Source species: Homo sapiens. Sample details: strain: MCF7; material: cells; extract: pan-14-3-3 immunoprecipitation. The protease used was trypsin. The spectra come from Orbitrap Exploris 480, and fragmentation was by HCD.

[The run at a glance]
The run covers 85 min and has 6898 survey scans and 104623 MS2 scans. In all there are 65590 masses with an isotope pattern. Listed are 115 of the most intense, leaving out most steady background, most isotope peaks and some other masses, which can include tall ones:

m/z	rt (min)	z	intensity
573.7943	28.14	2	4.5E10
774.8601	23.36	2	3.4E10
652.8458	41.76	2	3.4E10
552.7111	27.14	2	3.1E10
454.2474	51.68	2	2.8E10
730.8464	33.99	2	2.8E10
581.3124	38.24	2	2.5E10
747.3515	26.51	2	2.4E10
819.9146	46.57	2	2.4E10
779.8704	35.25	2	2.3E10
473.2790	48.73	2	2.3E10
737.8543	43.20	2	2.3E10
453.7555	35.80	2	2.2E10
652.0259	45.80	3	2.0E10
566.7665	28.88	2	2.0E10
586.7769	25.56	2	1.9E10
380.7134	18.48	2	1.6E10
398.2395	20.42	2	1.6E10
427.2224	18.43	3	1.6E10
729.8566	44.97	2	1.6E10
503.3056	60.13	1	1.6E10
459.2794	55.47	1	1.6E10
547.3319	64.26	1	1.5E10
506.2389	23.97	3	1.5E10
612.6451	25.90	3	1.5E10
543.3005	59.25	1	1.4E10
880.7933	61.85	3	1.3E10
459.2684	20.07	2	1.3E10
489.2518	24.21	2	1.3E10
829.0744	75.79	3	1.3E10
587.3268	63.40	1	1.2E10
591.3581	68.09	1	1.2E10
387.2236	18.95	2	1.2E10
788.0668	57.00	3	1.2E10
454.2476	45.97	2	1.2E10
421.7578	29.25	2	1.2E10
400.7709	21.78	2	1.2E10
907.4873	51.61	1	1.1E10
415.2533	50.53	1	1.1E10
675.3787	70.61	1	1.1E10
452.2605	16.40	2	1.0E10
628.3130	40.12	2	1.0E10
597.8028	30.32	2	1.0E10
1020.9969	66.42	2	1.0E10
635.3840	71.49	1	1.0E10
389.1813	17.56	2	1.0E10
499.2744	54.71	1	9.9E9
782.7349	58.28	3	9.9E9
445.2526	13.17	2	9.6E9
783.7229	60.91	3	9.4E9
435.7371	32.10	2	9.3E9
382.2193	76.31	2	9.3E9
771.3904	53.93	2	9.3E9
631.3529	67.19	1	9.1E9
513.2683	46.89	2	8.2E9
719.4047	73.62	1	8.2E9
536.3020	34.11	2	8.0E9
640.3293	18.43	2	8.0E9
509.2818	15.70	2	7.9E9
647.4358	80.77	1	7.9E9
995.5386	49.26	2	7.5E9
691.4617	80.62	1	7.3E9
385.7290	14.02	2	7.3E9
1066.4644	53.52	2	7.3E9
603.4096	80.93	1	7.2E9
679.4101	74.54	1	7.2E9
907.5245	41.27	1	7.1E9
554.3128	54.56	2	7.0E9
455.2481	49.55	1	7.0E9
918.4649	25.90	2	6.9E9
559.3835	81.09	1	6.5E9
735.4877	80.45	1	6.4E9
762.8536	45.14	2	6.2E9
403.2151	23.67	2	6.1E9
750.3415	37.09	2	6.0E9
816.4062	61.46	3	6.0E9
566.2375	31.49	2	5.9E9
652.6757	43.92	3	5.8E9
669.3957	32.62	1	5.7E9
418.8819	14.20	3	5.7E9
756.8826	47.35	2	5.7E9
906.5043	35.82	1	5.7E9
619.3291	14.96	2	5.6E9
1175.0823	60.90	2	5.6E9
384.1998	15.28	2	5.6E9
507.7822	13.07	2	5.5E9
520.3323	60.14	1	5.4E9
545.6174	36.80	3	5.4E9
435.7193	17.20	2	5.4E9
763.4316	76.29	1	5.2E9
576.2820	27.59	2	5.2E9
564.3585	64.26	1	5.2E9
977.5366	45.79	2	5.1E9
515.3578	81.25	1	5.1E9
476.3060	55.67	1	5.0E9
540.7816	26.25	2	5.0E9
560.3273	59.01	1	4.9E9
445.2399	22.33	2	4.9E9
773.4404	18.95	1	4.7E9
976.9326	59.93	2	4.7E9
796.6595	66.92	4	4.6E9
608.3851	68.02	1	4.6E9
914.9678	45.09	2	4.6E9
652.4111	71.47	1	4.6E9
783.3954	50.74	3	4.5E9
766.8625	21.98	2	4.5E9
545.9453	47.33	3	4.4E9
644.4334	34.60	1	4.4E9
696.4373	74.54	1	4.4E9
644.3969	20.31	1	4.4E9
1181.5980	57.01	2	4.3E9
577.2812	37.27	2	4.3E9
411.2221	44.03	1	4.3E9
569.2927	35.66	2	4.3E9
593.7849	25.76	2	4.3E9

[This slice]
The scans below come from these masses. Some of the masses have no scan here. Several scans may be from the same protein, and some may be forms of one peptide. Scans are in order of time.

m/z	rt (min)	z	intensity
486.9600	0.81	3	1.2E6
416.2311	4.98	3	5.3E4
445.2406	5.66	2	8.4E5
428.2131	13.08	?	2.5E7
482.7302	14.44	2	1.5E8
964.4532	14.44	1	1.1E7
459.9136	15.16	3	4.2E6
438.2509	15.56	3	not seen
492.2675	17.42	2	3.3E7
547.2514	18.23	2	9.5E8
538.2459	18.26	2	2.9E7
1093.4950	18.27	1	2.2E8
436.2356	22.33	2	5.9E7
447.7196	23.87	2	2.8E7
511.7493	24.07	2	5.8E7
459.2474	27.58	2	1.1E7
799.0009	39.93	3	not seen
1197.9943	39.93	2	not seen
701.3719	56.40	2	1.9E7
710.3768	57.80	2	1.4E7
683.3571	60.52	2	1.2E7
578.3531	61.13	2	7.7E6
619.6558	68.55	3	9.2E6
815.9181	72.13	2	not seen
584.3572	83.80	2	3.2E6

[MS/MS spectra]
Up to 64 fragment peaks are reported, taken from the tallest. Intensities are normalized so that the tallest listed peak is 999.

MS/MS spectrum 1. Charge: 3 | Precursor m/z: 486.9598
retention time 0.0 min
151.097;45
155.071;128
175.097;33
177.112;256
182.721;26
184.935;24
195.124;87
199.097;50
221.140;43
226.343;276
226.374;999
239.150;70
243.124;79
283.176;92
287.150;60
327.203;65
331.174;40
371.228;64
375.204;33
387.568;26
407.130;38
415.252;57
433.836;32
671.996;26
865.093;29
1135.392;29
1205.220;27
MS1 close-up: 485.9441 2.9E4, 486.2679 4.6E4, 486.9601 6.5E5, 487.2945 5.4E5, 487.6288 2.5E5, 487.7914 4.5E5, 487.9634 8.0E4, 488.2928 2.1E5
First choice: none found

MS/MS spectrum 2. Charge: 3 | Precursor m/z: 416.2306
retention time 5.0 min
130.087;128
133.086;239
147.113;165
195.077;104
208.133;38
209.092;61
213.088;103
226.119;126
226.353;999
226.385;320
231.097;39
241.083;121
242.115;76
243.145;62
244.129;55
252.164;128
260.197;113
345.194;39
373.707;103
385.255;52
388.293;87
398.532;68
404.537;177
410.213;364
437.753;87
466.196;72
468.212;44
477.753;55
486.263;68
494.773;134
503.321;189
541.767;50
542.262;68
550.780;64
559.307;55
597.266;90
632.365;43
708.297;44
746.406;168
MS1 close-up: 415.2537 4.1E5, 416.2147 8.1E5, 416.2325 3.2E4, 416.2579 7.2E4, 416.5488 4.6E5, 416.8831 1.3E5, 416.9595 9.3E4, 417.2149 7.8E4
First choice: no peptide assigned

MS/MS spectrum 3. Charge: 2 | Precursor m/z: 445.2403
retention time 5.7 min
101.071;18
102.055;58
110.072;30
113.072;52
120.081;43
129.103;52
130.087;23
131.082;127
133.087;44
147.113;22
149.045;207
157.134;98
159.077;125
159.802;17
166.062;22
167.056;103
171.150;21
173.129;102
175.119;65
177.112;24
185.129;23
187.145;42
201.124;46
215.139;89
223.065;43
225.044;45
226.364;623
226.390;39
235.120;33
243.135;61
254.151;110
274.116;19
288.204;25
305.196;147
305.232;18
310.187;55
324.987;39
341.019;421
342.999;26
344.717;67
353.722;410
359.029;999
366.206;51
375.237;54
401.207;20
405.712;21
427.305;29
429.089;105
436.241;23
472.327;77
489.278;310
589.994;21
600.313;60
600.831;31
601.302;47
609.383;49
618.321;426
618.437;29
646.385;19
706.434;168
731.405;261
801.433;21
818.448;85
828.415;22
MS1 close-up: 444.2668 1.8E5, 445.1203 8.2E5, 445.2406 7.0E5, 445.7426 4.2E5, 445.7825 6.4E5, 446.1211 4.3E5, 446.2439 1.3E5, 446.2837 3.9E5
First choice: ASLENSLR - very high
From: Keratin, type I cytoskeletal 18 (KRT18, P05783) (or a close relative)
Fragment assignments:
102.055 immonium E
131.082 a2
159.077 b2
175.119 y1
254.151 b3-H2O
288.204 y2
366.206 y6(2+)
375.237 y3
401.207 b4
436.241 p-H2O(2+)
489.278 y4
600.313 y5-H2O
601.302 y5-NH3
618.321 y5
731.405 y6

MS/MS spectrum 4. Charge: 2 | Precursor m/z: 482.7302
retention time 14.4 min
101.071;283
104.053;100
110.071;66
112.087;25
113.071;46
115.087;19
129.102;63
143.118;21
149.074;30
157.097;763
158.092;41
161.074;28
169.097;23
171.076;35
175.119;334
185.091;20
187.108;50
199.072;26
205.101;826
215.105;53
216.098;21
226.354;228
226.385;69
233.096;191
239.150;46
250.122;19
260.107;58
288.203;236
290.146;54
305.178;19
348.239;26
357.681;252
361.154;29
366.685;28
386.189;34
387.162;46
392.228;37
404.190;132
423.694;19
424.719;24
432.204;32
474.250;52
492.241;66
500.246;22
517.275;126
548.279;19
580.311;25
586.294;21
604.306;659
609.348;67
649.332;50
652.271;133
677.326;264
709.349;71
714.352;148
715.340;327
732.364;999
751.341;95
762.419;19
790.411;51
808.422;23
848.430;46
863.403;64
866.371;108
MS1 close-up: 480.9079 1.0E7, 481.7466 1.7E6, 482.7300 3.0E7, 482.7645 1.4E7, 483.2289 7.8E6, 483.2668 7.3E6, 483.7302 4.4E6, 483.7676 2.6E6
First choice: TMQSLNDR - very high
From: Keratin, type I cytoskeletal 18 (KRT18, P05783) (or a close relative)
Fragment assignments:
101.071 immonium Q
104.053 immonium M
112.087 immonium R-NH3
158.092 y1-NH3
175.119 y1
205.101 a2
216.098 internal QS
233.096 b2
260.107 internal MQ
290.146 y2
357.681 y6-H2O(2+)
361.154 b3
366.685 y6(2+)
387.162 y3-NH3
404.190 y3
423.694 y7-NH3(2+)
432.204 y7(2+)
500.246 y4-NH3
517.275 y4
586.294 y5-H2O
604.306 y5
714.352 y6-H2O
715.340 y6-NH3
732.364 y6
863.403 y7

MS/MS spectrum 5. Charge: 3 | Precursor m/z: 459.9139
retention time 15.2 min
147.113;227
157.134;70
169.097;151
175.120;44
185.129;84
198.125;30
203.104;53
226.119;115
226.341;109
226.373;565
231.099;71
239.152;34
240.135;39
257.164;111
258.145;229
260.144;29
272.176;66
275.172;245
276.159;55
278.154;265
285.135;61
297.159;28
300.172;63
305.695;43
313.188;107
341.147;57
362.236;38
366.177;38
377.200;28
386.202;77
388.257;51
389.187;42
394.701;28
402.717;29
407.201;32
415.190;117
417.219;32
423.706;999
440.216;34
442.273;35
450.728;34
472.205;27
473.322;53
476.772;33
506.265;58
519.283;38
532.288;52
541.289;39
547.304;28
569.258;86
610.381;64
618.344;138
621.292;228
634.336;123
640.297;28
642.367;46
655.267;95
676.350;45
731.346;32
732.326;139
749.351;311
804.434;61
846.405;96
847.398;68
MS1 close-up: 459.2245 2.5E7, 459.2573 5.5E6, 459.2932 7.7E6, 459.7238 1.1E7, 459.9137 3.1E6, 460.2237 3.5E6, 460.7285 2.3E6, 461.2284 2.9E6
First choice: QSVE(-h2o)NDIHGLRK - very low or QS(-h2o)VENDIHGLRK - very low
From: Keratin, type I cytoskeletal 18 (KRT18, P05783) (or a close relative), if the peptide is right
Fragment assignments for the first candidate:
147.113 y1
297.159 b3-H2O
305.695 y5(2+)
362.236 y6(2+)
473.322 y4
476.772 y8(2+)
532.288 y9(2+)
610.381 y5
655.267 b6

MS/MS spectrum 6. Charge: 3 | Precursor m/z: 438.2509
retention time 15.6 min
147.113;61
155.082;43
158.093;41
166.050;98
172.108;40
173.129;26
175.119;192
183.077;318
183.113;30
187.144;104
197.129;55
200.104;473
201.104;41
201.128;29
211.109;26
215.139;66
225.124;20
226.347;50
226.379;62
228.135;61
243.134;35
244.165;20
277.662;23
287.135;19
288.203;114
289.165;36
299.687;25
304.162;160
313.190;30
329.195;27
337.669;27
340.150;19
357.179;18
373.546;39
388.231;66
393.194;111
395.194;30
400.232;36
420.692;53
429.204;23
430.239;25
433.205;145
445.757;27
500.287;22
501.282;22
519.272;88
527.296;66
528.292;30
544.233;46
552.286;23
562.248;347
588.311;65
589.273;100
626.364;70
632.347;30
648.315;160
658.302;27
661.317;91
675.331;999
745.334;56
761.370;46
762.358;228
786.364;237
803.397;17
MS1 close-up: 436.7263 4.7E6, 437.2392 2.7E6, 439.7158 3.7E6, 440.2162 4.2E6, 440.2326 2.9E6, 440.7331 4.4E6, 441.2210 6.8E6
First choice: LRQEVVSTAGPR - high
From: Inactive rhomboid protein 1 (RHBDF1, Q96CC6)
Fragment assignments:
158.093 y1-NH3
175.119 y1
329.195 y3
400.232 y4
501.282 y5
527.296 b4
588.311 y6
626.364 b5

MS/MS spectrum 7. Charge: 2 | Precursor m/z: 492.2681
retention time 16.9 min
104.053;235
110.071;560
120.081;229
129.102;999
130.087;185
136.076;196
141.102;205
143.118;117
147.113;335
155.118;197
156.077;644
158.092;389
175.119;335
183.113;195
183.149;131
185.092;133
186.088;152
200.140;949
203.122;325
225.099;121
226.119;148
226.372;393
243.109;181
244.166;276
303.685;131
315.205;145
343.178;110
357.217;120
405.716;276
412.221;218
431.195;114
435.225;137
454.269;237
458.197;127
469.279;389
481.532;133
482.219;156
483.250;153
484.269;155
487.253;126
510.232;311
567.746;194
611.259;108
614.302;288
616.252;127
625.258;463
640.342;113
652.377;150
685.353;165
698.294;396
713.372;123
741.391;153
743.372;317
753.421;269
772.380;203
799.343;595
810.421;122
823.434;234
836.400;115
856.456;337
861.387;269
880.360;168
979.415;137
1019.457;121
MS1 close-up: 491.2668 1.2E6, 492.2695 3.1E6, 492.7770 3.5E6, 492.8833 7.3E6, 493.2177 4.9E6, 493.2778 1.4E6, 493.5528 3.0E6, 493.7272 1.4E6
First choice: LPSPTPENK as its M+1 isotope - moderate
From: Disabled homolog 2-interacting protein (DAB2IP, Q5VWQ8), if the peptide is right
Fragment assignments:
129.102 y1-H2O
130.087 y1-NH3
147.113 y1
183.149 a2
343.178 y6(2+)
435.225 y8(2+)
483.250 p-NH3(2+)
487.253 y4
685.353 y6
772.380 y7
836.400 b8

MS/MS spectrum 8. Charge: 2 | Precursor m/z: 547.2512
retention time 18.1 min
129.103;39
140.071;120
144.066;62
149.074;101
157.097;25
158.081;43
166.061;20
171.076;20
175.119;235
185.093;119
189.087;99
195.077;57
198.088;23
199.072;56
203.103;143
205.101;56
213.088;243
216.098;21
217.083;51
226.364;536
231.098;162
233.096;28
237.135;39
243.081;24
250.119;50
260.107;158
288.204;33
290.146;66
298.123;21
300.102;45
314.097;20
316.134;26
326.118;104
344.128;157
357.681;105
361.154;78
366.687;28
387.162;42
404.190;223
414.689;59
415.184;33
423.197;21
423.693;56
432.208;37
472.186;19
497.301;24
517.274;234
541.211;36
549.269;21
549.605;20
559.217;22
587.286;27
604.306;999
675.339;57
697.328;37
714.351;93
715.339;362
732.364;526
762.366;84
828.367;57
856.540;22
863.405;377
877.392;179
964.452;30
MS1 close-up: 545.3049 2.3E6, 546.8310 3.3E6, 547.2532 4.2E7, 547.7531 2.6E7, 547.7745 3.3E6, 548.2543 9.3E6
Compared with scan 4, the neutral mass is about 129.04 Da heavier. The peaks in common include scan 4's y2, y3, y4, y5, y6, y6(2+), y7 and y7(2+).
First choice: ETMQSLNDR - very high
From: Keratin, type I cytoskeletal 18 (KRT18, P05783) (or a close relative)
Fragment assignments:
175.119 y1
198.088 internal QS-H2O
203.103 a2
205.101 internal TM-CO
213.088 b2-H2O
216.098 internal QS
231.098 b2
233.096 internal TM
260.107 internal MQ
290.146 y2
344.128 b3-H2O
357.681 y6-H2O(2+)
361.154 internal TMQ
366.687 y6(2+)
387.162 y3-NH3
404.190 y3
423.197 y7-H2O(2+)
423.693 y7-NH3(2+)
432.208 y7(2+)
472.186 b4-H2O
517.274 y4
559.217 b5-H2O
604.306 y5
714.351 y6-H2O
715.339 y6-NH3
732.364 y6
863.405 y7
964.452 y8

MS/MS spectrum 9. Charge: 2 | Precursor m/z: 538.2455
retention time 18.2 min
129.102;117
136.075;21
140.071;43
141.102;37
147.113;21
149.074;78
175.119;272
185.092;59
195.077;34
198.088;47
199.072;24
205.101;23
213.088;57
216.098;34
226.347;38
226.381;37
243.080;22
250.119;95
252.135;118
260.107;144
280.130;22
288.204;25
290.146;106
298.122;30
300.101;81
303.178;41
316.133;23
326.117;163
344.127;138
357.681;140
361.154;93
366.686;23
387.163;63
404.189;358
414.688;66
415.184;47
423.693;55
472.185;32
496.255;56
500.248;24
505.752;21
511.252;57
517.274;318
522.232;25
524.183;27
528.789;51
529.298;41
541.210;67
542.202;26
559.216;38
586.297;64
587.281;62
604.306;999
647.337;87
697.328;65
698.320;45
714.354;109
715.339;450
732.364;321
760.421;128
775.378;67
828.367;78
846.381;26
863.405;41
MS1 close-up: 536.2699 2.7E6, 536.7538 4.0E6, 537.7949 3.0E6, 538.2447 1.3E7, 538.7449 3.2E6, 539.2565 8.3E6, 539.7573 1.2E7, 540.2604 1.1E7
Relative to scan 8, this peptide measures about 18.01 Da lighter. The peaks in common include scan 8's y1, y2, y3, y4, y5, y6, y6(2+) and y7. Shifted by that mass: that scan's b2 to 213.088.
First choice: ET(-h2o)MQSLNDR - low or E(-h2o)TMQSLNDR - very low
From: Keratin, type I cytoskeletal 18 (KRT18, P05783) (or a close relative)
Fragment assignments for the first candidate:
175.119 y1
185.092 a2
195.077 b2-H2O
198.088 internal QS-H2O
213.088 b2
216.098 internal QS
260.107 internal MQ
290.146 y2
316.133 a3
326.117 b3-H2O
344.127 b3
357.681 y6-H2O(2+)
366.686 y6(2+)
387.163 y3-NH3
404.189 y3
423.693 y7-NH3(2+)
472.185 b4
500.248 y4-NH3
517.274 y4
541.210 b5-H2O
559.216 b5
586.297 y5-H2O
587.281 y5-NH3
604.306 y5
714.354 y6-H2O
715.339 y6-NH3
732.364 y6
846.381 y7-NH3
863.405 y7

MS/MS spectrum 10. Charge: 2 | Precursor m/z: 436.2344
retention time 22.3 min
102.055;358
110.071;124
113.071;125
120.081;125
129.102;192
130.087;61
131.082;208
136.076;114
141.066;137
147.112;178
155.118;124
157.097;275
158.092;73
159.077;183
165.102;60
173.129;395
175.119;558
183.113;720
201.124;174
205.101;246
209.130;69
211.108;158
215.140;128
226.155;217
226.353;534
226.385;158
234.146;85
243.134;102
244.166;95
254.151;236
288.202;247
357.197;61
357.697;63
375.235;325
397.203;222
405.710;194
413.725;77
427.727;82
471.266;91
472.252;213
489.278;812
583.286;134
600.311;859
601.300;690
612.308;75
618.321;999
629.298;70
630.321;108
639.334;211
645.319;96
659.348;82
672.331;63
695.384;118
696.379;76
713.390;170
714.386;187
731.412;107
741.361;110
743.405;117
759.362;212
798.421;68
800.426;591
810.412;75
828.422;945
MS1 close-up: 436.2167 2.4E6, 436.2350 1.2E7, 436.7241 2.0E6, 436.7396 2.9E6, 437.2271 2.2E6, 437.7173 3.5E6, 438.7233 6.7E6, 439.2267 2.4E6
Compared with scan 3, the neutral mass is about 18.01 Da lighter. Shared peaks include scan 3's b2, y1, y2, y3 and y4. Shifted by that mass, divided by the ion's charge: that scan's y5 to 600.311, y6 to 713.390, y6(2+) to 357.197.
First choice: ASLE(-h2o)NSLR - high
From: Keratin, type I cytoskeletal 18 (KRT18, P05783) (or a close relative)
Fragment assignments:
131.082 a2
141.066 b2-H2O
158.092 y1-NH3
159.077 b2
175.119 y1
244.166 a3
254.151 b3-H2O
288.202 y2
357.197 y6(2+)
375.235 y3
427.727 p-NH3(2+)
471.266 y4-H2O
472.252 y4-NH3
489.278 y4
583.286 y5-NH3
600.311 y5
695.384 y6-H2O
713.390 y6
800.426 y7

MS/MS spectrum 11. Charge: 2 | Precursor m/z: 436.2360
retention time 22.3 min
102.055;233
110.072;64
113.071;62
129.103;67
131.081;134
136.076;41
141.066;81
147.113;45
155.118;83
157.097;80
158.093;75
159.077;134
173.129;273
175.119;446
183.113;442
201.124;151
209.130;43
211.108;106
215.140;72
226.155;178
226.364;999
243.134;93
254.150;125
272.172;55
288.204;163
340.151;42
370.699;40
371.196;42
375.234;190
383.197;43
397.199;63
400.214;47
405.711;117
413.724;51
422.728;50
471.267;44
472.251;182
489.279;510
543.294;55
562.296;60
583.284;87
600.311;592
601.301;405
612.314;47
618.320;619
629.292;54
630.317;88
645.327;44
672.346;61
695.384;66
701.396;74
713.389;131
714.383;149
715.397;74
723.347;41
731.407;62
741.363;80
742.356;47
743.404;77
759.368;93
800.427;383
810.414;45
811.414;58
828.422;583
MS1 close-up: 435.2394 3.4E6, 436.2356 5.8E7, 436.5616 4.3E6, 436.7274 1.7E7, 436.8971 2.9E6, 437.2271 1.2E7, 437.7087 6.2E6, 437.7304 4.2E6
Same precursor as scan 10 and at about the same time. Shared peaks include scan 10's b2, y1, y2, y3, y4, y5, y6 and y7.
First choice: ASLE(-h2o)NSLR - high
From: Keratin, type I cytoskeletal 18 (KRT18, P05783) (or a close relative)
Fragment assignments:
131.081 a2
141.066 b2-H2O
158.093 y1-NH3
159.077 b2
175.119 y1
254.150 b3-H2O
288.204 y2
375.234 y3
383.197 b4
471.267 y4-H2O
472.251 y4-NH3
489.279 y4
583.284 y5-NH3
600.311 y5
695.384 y6-H2O
713.389 y6
800.427 y7

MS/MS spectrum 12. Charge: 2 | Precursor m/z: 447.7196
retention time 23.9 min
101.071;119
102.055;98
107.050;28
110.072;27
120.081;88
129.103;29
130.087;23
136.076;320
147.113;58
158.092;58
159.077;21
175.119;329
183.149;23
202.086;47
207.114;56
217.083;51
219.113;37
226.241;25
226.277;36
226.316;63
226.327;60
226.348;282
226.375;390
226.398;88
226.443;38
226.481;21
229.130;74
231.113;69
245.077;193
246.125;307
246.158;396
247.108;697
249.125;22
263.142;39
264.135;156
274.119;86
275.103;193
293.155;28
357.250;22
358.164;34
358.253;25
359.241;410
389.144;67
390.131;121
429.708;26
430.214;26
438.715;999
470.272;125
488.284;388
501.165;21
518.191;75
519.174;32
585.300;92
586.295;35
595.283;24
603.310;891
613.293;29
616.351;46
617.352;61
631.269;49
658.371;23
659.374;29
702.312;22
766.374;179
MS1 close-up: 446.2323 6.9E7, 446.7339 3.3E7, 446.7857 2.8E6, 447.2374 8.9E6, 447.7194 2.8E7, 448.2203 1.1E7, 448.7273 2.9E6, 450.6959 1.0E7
First choice: QYDELAR - very high
From: Keratin, type I cytoskeletal 18 (KRT18, P05783) (or a close relative)
Fragment assignments:
101.071 a1
102.055 immonium E
136.076 immonium Y
158.092 y1-NH3
175.119 y1
217.083 internal DE-CO
229.130 y2-NH3
245.077 internal DE
246.158 y2
264.135 a2
274.119 b2-H2O
275.103 b2-NH3
293.155 y5-H2O(2+)
358.164 internal DEL
359.241 y3
389.144 b3-H2O
390.131 b3-NH3
438.715 p-H2O(2+)
470.272 y4-H2O
488.284 y4
518.191 b4-H2O
519.174 b4-NH3
585.300 y5-H2O
603.310 y5
631.269 b5-H2O
702.312 b6-H2O
766.374 y6

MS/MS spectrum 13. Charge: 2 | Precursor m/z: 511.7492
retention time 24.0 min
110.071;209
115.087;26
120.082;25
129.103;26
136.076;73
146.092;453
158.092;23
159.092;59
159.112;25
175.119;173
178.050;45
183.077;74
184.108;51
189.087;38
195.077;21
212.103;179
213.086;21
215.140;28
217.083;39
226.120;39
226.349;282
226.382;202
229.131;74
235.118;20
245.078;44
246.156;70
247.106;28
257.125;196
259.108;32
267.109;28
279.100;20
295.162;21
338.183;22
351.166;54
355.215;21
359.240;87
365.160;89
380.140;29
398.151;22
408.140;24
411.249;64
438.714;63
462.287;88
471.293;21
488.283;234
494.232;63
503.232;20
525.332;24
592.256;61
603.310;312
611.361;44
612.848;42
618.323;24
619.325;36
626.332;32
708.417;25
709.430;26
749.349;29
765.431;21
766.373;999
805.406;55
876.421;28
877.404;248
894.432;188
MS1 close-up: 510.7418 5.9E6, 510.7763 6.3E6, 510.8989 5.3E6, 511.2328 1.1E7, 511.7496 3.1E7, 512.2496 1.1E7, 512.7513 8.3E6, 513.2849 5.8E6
Relative to scan 12, the neutral mass is about 128.06 Da heavier. Recurring here: scan 12's y1, y2, y3, y4, y5 and y6.
First choice: (cam)-AQYDELAR - high
From: Keratin, type I cytoskeletal 18 (KRT18, P05783) (or a close relative)
Fragment assignments:
136.076 immonium Y
158.092 y1-NH3
175.119 y1
217.083 internal DE-CO
229.131 a2
245.078 internal DE
246.156 y2
257.125 b2
279.100 internal YD
359.240 y3
408.140 internal YDE
438.714 y7-H2O(2+)
488.283 y4
503.232 p-NH3(2+)
603.310 y5
749.349 y6-NH3
766.373 y6
876.421 y7-H2O
877.404 y7-NH3
894.432 y7

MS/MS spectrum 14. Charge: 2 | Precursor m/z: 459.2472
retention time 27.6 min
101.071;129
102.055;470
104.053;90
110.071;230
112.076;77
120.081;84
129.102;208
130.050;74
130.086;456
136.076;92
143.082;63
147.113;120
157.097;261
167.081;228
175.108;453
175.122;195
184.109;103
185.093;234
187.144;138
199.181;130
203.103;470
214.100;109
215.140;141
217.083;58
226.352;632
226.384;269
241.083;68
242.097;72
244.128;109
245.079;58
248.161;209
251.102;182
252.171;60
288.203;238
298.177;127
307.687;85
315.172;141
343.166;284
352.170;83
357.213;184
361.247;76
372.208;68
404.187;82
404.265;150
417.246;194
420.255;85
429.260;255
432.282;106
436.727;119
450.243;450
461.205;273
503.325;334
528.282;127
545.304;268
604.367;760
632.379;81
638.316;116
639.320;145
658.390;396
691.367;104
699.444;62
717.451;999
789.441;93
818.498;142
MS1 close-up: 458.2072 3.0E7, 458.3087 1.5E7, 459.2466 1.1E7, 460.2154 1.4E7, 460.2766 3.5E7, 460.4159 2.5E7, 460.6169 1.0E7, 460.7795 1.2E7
First choice: QMLQEIR - very high
From: Serine/threonine-protein kinase LATS1 (LATS1, O95835)
Fragment assignments:
101.071 a1
102.055 immonium E
104.053 immonium M
175.122 y1
242.097 b2-H2O
288.203 y2
417.246 y3
450.243 p-H2O(2+)
528.282 y4-NH3
545.304 y4
658.390 y5

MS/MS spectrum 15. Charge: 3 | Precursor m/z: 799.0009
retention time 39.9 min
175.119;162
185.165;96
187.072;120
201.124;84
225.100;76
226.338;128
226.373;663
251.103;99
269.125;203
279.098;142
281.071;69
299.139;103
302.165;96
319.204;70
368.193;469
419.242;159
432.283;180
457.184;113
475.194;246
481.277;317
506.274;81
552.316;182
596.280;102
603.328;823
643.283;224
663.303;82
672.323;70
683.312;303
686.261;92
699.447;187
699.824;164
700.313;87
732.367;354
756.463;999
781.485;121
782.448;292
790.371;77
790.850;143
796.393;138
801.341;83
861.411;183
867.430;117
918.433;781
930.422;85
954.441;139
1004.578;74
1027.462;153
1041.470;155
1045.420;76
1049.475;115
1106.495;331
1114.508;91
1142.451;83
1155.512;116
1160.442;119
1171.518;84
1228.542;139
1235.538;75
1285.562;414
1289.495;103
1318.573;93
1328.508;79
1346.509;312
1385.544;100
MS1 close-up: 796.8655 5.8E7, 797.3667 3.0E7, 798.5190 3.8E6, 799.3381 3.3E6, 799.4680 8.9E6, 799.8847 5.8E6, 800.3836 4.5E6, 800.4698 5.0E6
First choice: HSSYPAGTEDDEGMGEEPSPFR - very high
From: Bcl2-associated agonist of cell death (BAD, Q92934)
Fragment assignments:
175.119 y1
225.100 b2
302.165 y5(2+)
419.242 y3
457.184 b4-H2O
475.194 b4
506.274 y4
603.328 y5
643.283 b6
700.313 b7
732.367 y6
801.341 b8
861.411 y7
918.433 y8
1045.420 b10
1049.475 y9
1106.495 y10
1142.451 b11-H2O
1160.442 b11
1235.538 y11
1289.495 b12
1328.508 b13-H2O
1346.509 b13
Apparently also in the isolation window: ISIGGGSC(cam)AISGGYGSR, 2+, precursor 799.89. Ions: b2 201.124, y6 596.280, y7 683.312, y8 796.393, y9 867.430, y10 1027.462, y12 1171.518, y13 1228.542, y14 1285.562

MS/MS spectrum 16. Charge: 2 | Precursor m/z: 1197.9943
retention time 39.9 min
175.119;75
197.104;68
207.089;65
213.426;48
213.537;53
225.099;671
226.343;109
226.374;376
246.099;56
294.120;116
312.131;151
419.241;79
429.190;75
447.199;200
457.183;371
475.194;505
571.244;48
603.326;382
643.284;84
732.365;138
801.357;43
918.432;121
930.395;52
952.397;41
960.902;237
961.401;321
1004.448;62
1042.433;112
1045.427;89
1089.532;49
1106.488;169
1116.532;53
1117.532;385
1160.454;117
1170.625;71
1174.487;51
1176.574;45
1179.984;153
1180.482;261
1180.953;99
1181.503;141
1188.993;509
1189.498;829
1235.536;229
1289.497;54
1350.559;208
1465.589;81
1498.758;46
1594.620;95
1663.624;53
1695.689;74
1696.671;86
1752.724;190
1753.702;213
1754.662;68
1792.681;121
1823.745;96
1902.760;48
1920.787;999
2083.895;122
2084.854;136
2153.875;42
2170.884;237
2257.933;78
The same neutral mass as scan 15, at another charge and at about the same time. Recurring here: scan 15's b12, y1, y3, y5, y6, y8, y10 and y11.
First choice: HSSYPAGTEDDEGMGEEPSPFR - very high
From: Bcl2-associated agonist of cell death (BAD, Q92934)
Fragment assignments:
175.119 y1
197.104 a2
207.089 b2-H2O
225.099 b2
294.120 b3-H2O
312.131 b3
419.241 y3
447.199 a4
457.183 b4-H2O
475.194 b4
603.326 y5
643.284 b6
732.365 y6
801.357 b8
918.432 y8
930.395 b9
952.397 y18-NH3(2+)
960.902 y18(2+)
961.401 y18(2+) iso1
1042.433 y19(2+)
1045.427 b10
1106.488 y10
1160.454 b11
1188.993 p-H2O(2+)
1189.498 p-NH3(2+)
1235.536 y11
1289.497 b12
1350.559 y12
1465.589 y13
1594.620 y14
1663.624 b16
1695.689 y15
1752.724 y16
1792.681 b17
1823.745 y17
1902.760 y18-H2O
1920.787 y18
2153.875 y20-NH3
2170.884 y20
2257.933 y21

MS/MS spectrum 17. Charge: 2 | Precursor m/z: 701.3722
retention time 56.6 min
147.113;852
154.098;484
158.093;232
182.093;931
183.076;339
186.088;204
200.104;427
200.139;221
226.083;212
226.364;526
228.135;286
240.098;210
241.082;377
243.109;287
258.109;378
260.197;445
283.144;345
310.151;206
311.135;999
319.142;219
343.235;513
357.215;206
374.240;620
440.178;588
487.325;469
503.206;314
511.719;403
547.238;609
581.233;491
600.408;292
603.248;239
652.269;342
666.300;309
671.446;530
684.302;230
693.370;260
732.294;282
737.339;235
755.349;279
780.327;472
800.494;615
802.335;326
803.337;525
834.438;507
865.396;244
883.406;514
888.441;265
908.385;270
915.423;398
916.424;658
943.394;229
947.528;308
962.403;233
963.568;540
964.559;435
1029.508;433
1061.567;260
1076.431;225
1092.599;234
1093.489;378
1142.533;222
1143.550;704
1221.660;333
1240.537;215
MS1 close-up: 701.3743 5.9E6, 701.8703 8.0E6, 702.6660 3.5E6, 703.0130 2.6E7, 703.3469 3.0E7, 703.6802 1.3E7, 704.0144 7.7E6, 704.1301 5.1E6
First choice: QAQE(-h2o)YEALLNIK - moderate
From: Keratin, type I cytoskeletal 18 (KRT18, P05783) (or a close relative), if the peptide is right
Fragment assignments:
147.113 y1
182.093 b2-H2O
183.076 b2-NH3
200.104 b2
260.197 y2
310.151 b3-H2O
311.135 b3-NH3
357.215 y3-NH3
374.240 y3
487.325 y4
600.408 y5
671.446 y6
800.494 y7
802.335 b7
915.423 b8

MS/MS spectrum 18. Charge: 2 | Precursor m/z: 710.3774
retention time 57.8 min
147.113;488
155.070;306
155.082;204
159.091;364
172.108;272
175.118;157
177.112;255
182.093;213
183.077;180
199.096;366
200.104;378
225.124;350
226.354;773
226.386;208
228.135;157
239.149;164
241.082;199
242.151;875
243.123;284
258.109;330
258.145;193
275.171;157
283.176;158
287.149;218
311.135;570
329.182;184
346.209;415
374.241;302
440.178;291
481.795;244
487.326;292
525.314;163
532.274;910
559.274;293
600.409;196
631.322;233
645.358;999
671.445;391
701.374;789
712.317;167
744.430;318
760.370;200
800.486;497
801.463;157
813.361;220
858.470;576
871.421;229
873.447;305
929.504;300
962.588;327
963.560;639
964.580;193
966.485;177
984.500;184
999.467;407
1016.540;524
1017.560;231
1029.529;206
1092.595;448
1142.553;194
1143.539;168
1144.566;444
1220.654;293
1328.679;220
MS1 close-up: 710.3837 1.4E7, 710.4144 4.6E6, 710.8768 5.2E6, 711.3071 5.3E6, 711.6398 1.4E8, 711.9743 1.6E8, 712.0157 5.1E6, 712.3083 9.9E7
First choice: QAQEYEALLNIK - very high
From: Keratin, type I cytoskeletal 18 (KRT18, P05783) (or a close relative)
Fragment assignments:
147.113 y1
172.108 a2
182.093 b2-H2O
183.077 b2-NH3
200.104 b2
311.135 b3-NH3
374.241 y3
440.178 b4-NH3
487.326 y4
600.409 y5
671.445 y6
701.374 p-H2O(2+)
800.486 y7
963.560 y8
1092.595 y9
1142.553 b10-H2O
1143.539 b10-NH3
1220.654 y10

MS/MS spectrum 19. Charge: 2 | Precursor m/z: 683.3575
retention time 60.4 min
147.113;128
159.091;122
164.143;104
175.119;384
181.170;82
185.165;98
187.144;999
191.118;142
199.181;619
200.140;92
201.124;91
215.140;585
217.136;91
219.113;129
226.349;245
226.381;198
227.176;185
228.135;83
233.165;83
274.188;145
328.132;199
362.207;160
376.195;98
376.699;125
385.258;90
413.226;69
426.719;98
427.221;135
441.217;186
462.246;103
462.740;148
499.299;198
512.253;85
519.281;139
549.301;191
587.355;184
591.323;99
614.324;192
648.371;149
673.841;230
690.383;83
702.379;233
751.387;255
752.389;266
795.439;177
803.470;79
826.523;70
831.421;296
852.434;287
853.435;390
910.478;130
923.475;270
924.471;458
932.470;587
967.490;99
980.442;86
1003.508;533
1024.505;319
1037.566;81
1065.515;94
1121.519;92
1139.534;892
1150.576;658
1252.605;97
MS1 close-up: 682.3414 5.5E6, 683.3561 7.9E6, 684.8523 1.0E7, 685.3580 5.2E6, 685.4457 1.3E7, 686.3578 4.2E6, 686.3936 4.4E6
First choice: LLDGGDFVSLSSR - very high
From: Early estrogen-induced gene 1 protein (EEIG1, Q5T9C2)
Fragment assignments:
175.119 y1
199.181 a2
227.176 b2
549.301 y5
648.371 y6
795.439 y7
910.478 y8
967.490 y9
1024.505 y10
1121.519 y11-H2O
1139.534 y11
1252.605 y12

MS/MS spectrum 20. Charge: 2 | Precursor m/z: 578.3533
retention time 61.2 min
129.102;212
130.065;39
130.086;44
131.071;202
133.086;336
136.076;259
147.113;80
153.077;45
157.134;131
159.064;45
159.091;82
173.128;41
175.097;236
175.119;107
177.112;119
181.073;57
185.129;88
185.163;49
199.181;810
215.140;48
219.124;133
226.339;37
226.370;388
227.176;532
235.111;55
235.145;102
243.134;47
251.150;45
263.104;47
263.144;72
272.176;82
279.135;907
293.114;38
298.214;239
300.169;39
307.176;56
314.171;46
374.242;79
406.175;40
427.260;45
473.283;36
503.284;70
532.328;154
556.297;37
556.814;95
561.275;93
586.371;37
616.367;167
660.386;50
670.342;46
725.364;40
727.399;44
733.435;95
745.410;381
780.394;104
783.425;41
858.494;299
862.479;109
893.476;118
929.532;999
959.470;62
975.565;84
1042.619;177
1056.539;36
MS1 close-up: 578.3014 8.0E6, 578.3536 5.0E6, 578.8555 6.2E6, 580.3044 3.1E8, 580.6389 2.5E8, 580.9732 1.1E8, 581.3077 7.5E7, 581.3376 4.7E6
First choice: ILAIELENLK - very high
From: Shootin-1 (SHTN1, A0MZ66)
Fragment assignments:
129.102 y1-H2O
130.086 y1-NH3
147.113 y1
157.134 internal LA-CO
185.129 internal LA
199.181 a2
215.140 internal IE-CO
227.176 b2
243.134 internal IE
298.214 b3
314.171 internal AIE
374.242 y3
503.284 y4
616.367 y5
727.399 y6-H2O
745.410 y6
858.494 y7
929.532 y8
1042.619 y9

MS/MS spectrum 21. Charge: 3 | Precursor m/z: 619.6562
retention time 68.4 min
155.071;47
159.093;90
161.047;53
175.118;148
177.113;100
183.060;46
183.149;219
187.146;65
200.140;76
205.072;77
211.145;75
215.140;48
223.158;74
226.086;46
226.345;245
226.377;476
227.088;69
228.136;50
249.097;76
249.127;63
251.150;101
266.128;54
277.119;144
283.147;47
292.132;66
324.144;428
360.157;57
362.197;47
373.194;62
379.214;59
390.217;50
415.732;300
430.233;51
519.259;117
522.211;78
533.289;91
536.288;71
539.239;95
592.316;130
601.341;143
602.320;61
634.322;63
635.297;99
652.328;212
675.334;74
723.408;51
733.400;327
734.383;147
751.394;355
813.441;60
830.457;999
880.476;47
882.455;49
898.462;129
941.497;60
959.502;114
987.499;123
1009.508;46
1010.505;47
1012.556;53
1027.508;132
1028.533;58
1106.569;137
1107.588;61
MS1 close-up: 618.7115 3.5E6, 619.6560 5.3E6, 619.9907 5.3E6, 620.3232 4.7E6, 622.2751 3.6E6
First choice: QHLC(cam)LVFEPLSMNLR - very high
From: Serine/threonine-protein kinase PRP4 homolog (PRP4K, Q13523)
Fragment assignments:
175.118 y1
183.149 internal PL-CO
200.140 internal NL-CO
211.145 internal PL
223.158 internal HL-CO
228.136 internal NL
249.097 b2-NH3
251.150 internal HL
266.128 b2
277.119 internal FE
373.194 internal C(cam)LV
379.214 b3
415.732 y7(2+)
522.211 b4-NH3
533.289 y4
539.239 b4
634.322 b5-H2O
635.297 b5-NH3
652.328 b5
733.400 y6
751.394 b6
830.457 y7
898.462 b7
941.497 y8-H2O
959.502 y8
1027.508 b8
1106.569 y9

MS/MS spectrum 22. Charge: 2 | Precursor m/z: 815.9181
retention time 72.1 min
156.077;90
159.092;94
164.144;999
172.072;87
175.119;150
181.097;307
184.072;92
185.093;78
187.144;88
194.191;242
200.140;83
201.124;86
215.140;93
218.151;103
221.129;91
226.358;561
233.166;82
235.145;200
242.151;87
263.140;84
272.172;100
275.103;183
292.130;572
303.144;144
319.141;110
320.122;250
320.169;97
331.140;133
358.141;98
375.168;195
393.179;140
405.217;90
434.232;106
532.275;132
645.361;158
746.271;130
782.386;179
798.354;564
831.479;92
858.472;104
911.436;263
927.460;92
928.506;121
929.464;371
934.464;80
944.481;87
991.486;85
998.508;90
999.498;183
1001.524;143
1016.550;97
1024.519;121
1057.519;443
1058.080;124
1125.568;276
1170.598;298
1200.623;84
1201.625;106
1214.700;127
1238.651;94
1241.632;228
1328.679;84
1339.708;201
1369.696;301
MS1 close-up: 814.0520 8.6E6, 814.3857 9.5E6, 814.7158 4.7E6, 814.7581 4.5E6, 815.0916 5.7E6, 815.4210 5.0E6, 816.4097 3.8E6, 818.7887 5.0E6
First choice: YQTITILPMEMYK - very high
From: Disabled homolog 2-interacting protein (DAB2IP, Q5VWQ8)
Fragment assignments:
275.103 b2-NH3
292.130 b2
358.141 internal PME
375.168 b3-H2O
393.179 b3
798.354 y6
911.436 y7
1024.519 y8
1125.568 y9
1238.651 y10
1339.708 y11
Apparently also in the isolation window: VYGAALQFYEAFPR, 2+, precursor 816.42. Ions: y1 175.119, b2 263.140, y2 272.172, y6 782.386, y9 1170.598, y10 1241.632, y12 1369.696

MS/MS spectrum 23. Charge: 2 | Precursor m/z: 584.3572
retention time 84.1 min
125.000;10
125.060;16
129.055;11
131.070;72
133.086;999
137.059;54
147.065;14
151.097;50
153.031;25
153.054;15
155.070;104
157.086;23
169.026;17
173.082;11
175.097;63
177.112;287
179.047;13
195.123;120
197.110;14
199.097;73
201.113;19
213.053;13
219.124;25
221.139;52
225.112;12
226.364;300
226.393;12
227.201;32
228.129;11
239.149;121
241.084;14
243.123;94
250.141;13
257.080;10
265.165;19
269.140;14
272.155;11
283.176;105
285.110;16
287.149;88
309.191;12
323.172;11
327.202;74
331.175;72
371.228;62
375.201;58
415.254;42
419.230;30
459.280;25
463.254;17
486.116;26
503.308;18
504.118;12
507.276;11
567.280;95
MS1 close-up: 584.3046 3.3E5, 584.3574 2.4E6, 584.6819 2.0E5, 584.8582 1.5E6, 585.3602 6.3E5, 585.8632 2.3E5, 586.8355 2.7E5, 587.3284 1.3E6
First choice: no peptide assigned

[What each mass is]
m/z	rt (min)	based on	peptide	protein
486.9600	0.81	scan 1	unknown	-
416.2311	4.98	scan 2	unknown	-
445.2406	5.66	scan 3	ASLENSLR	KRT18 (or a close relative)
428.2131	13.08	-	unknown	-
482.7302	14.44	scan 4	TMQSLNDR	KRT18 (or a close relative)
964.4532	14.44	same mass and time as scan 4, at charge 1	TMQSLNDR	KRT18 (or a close relative)
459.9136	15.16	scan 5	QSVE(-h2o)NDIHGLRK (only a guess)	KRT18 (or a close relative), if the peptide is right
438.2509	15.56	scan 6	LRQEVVSTAGPR	RHBDF1
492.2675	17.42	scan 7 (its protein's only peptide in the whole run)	LPSPTPENK as its M+1 isotope (uncertain)	DAB2IP, if the peptide is right (rests on one peptide)
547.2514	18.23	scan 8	ETMQSLNDR	KRT18 (or a close relative)
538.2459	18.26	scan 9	ET(-h2o)MQSLNDR (site uncertain)	KRT18 (or a close relative)
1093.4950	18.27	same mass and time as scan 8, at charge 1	ETMQSLNDR	KRT18 (or a close relative)
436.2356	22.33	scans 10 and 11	ASLE(-h2o)NSLR	KRT18 (or a close relative)
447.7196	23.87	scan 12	QYDELAR	KRT18 (or a close relative)
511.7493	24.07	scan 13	(cam)-AQYDELAR	KRT18 (or a close relative)
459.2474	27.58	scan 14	QMLQEIR	LATS1
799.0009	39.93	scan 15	HSSYPAGTEDDEGMGEEPSPFR	BAD
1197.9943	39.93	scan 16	HSSYPAGTEDDEGMGEEPSPFR	BAD
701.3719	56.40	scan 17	QAQE(-h2o)YEALLNIK (uncertain)	KRT18 (or a close relative), if the peptide is right
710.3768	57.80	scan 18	QAQEYEALLNIK	KRT18 (or a close relative)
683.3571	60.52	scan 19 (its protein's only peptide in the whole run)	LLDGGDFVSLSSR	EEIG1 (rests on one peptide)
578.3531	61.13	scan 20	ILAIELENLK	SHTN1
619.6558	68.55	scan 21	QHLC(cam)LVFEPLSMNLR	PRP4K
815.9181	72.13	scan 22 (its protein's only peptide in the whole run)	YQTITILPMEMYK	DAB2IP (rests on one peptide)
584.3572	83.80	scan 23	unknown	-

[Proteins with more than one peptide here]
- Scans 3, 4, 8, 9, 10, 11, 12, 13 and 18: 6 peptides of Keratin, type I cytoskeletal 18 (KRT18, P05783). These scans cover residues 82-90, 254-261, 318-325 and 359-370 of its 430 residues. 2 of the peptides could also come from a close relative. Scans 5 and 17 may belong here too.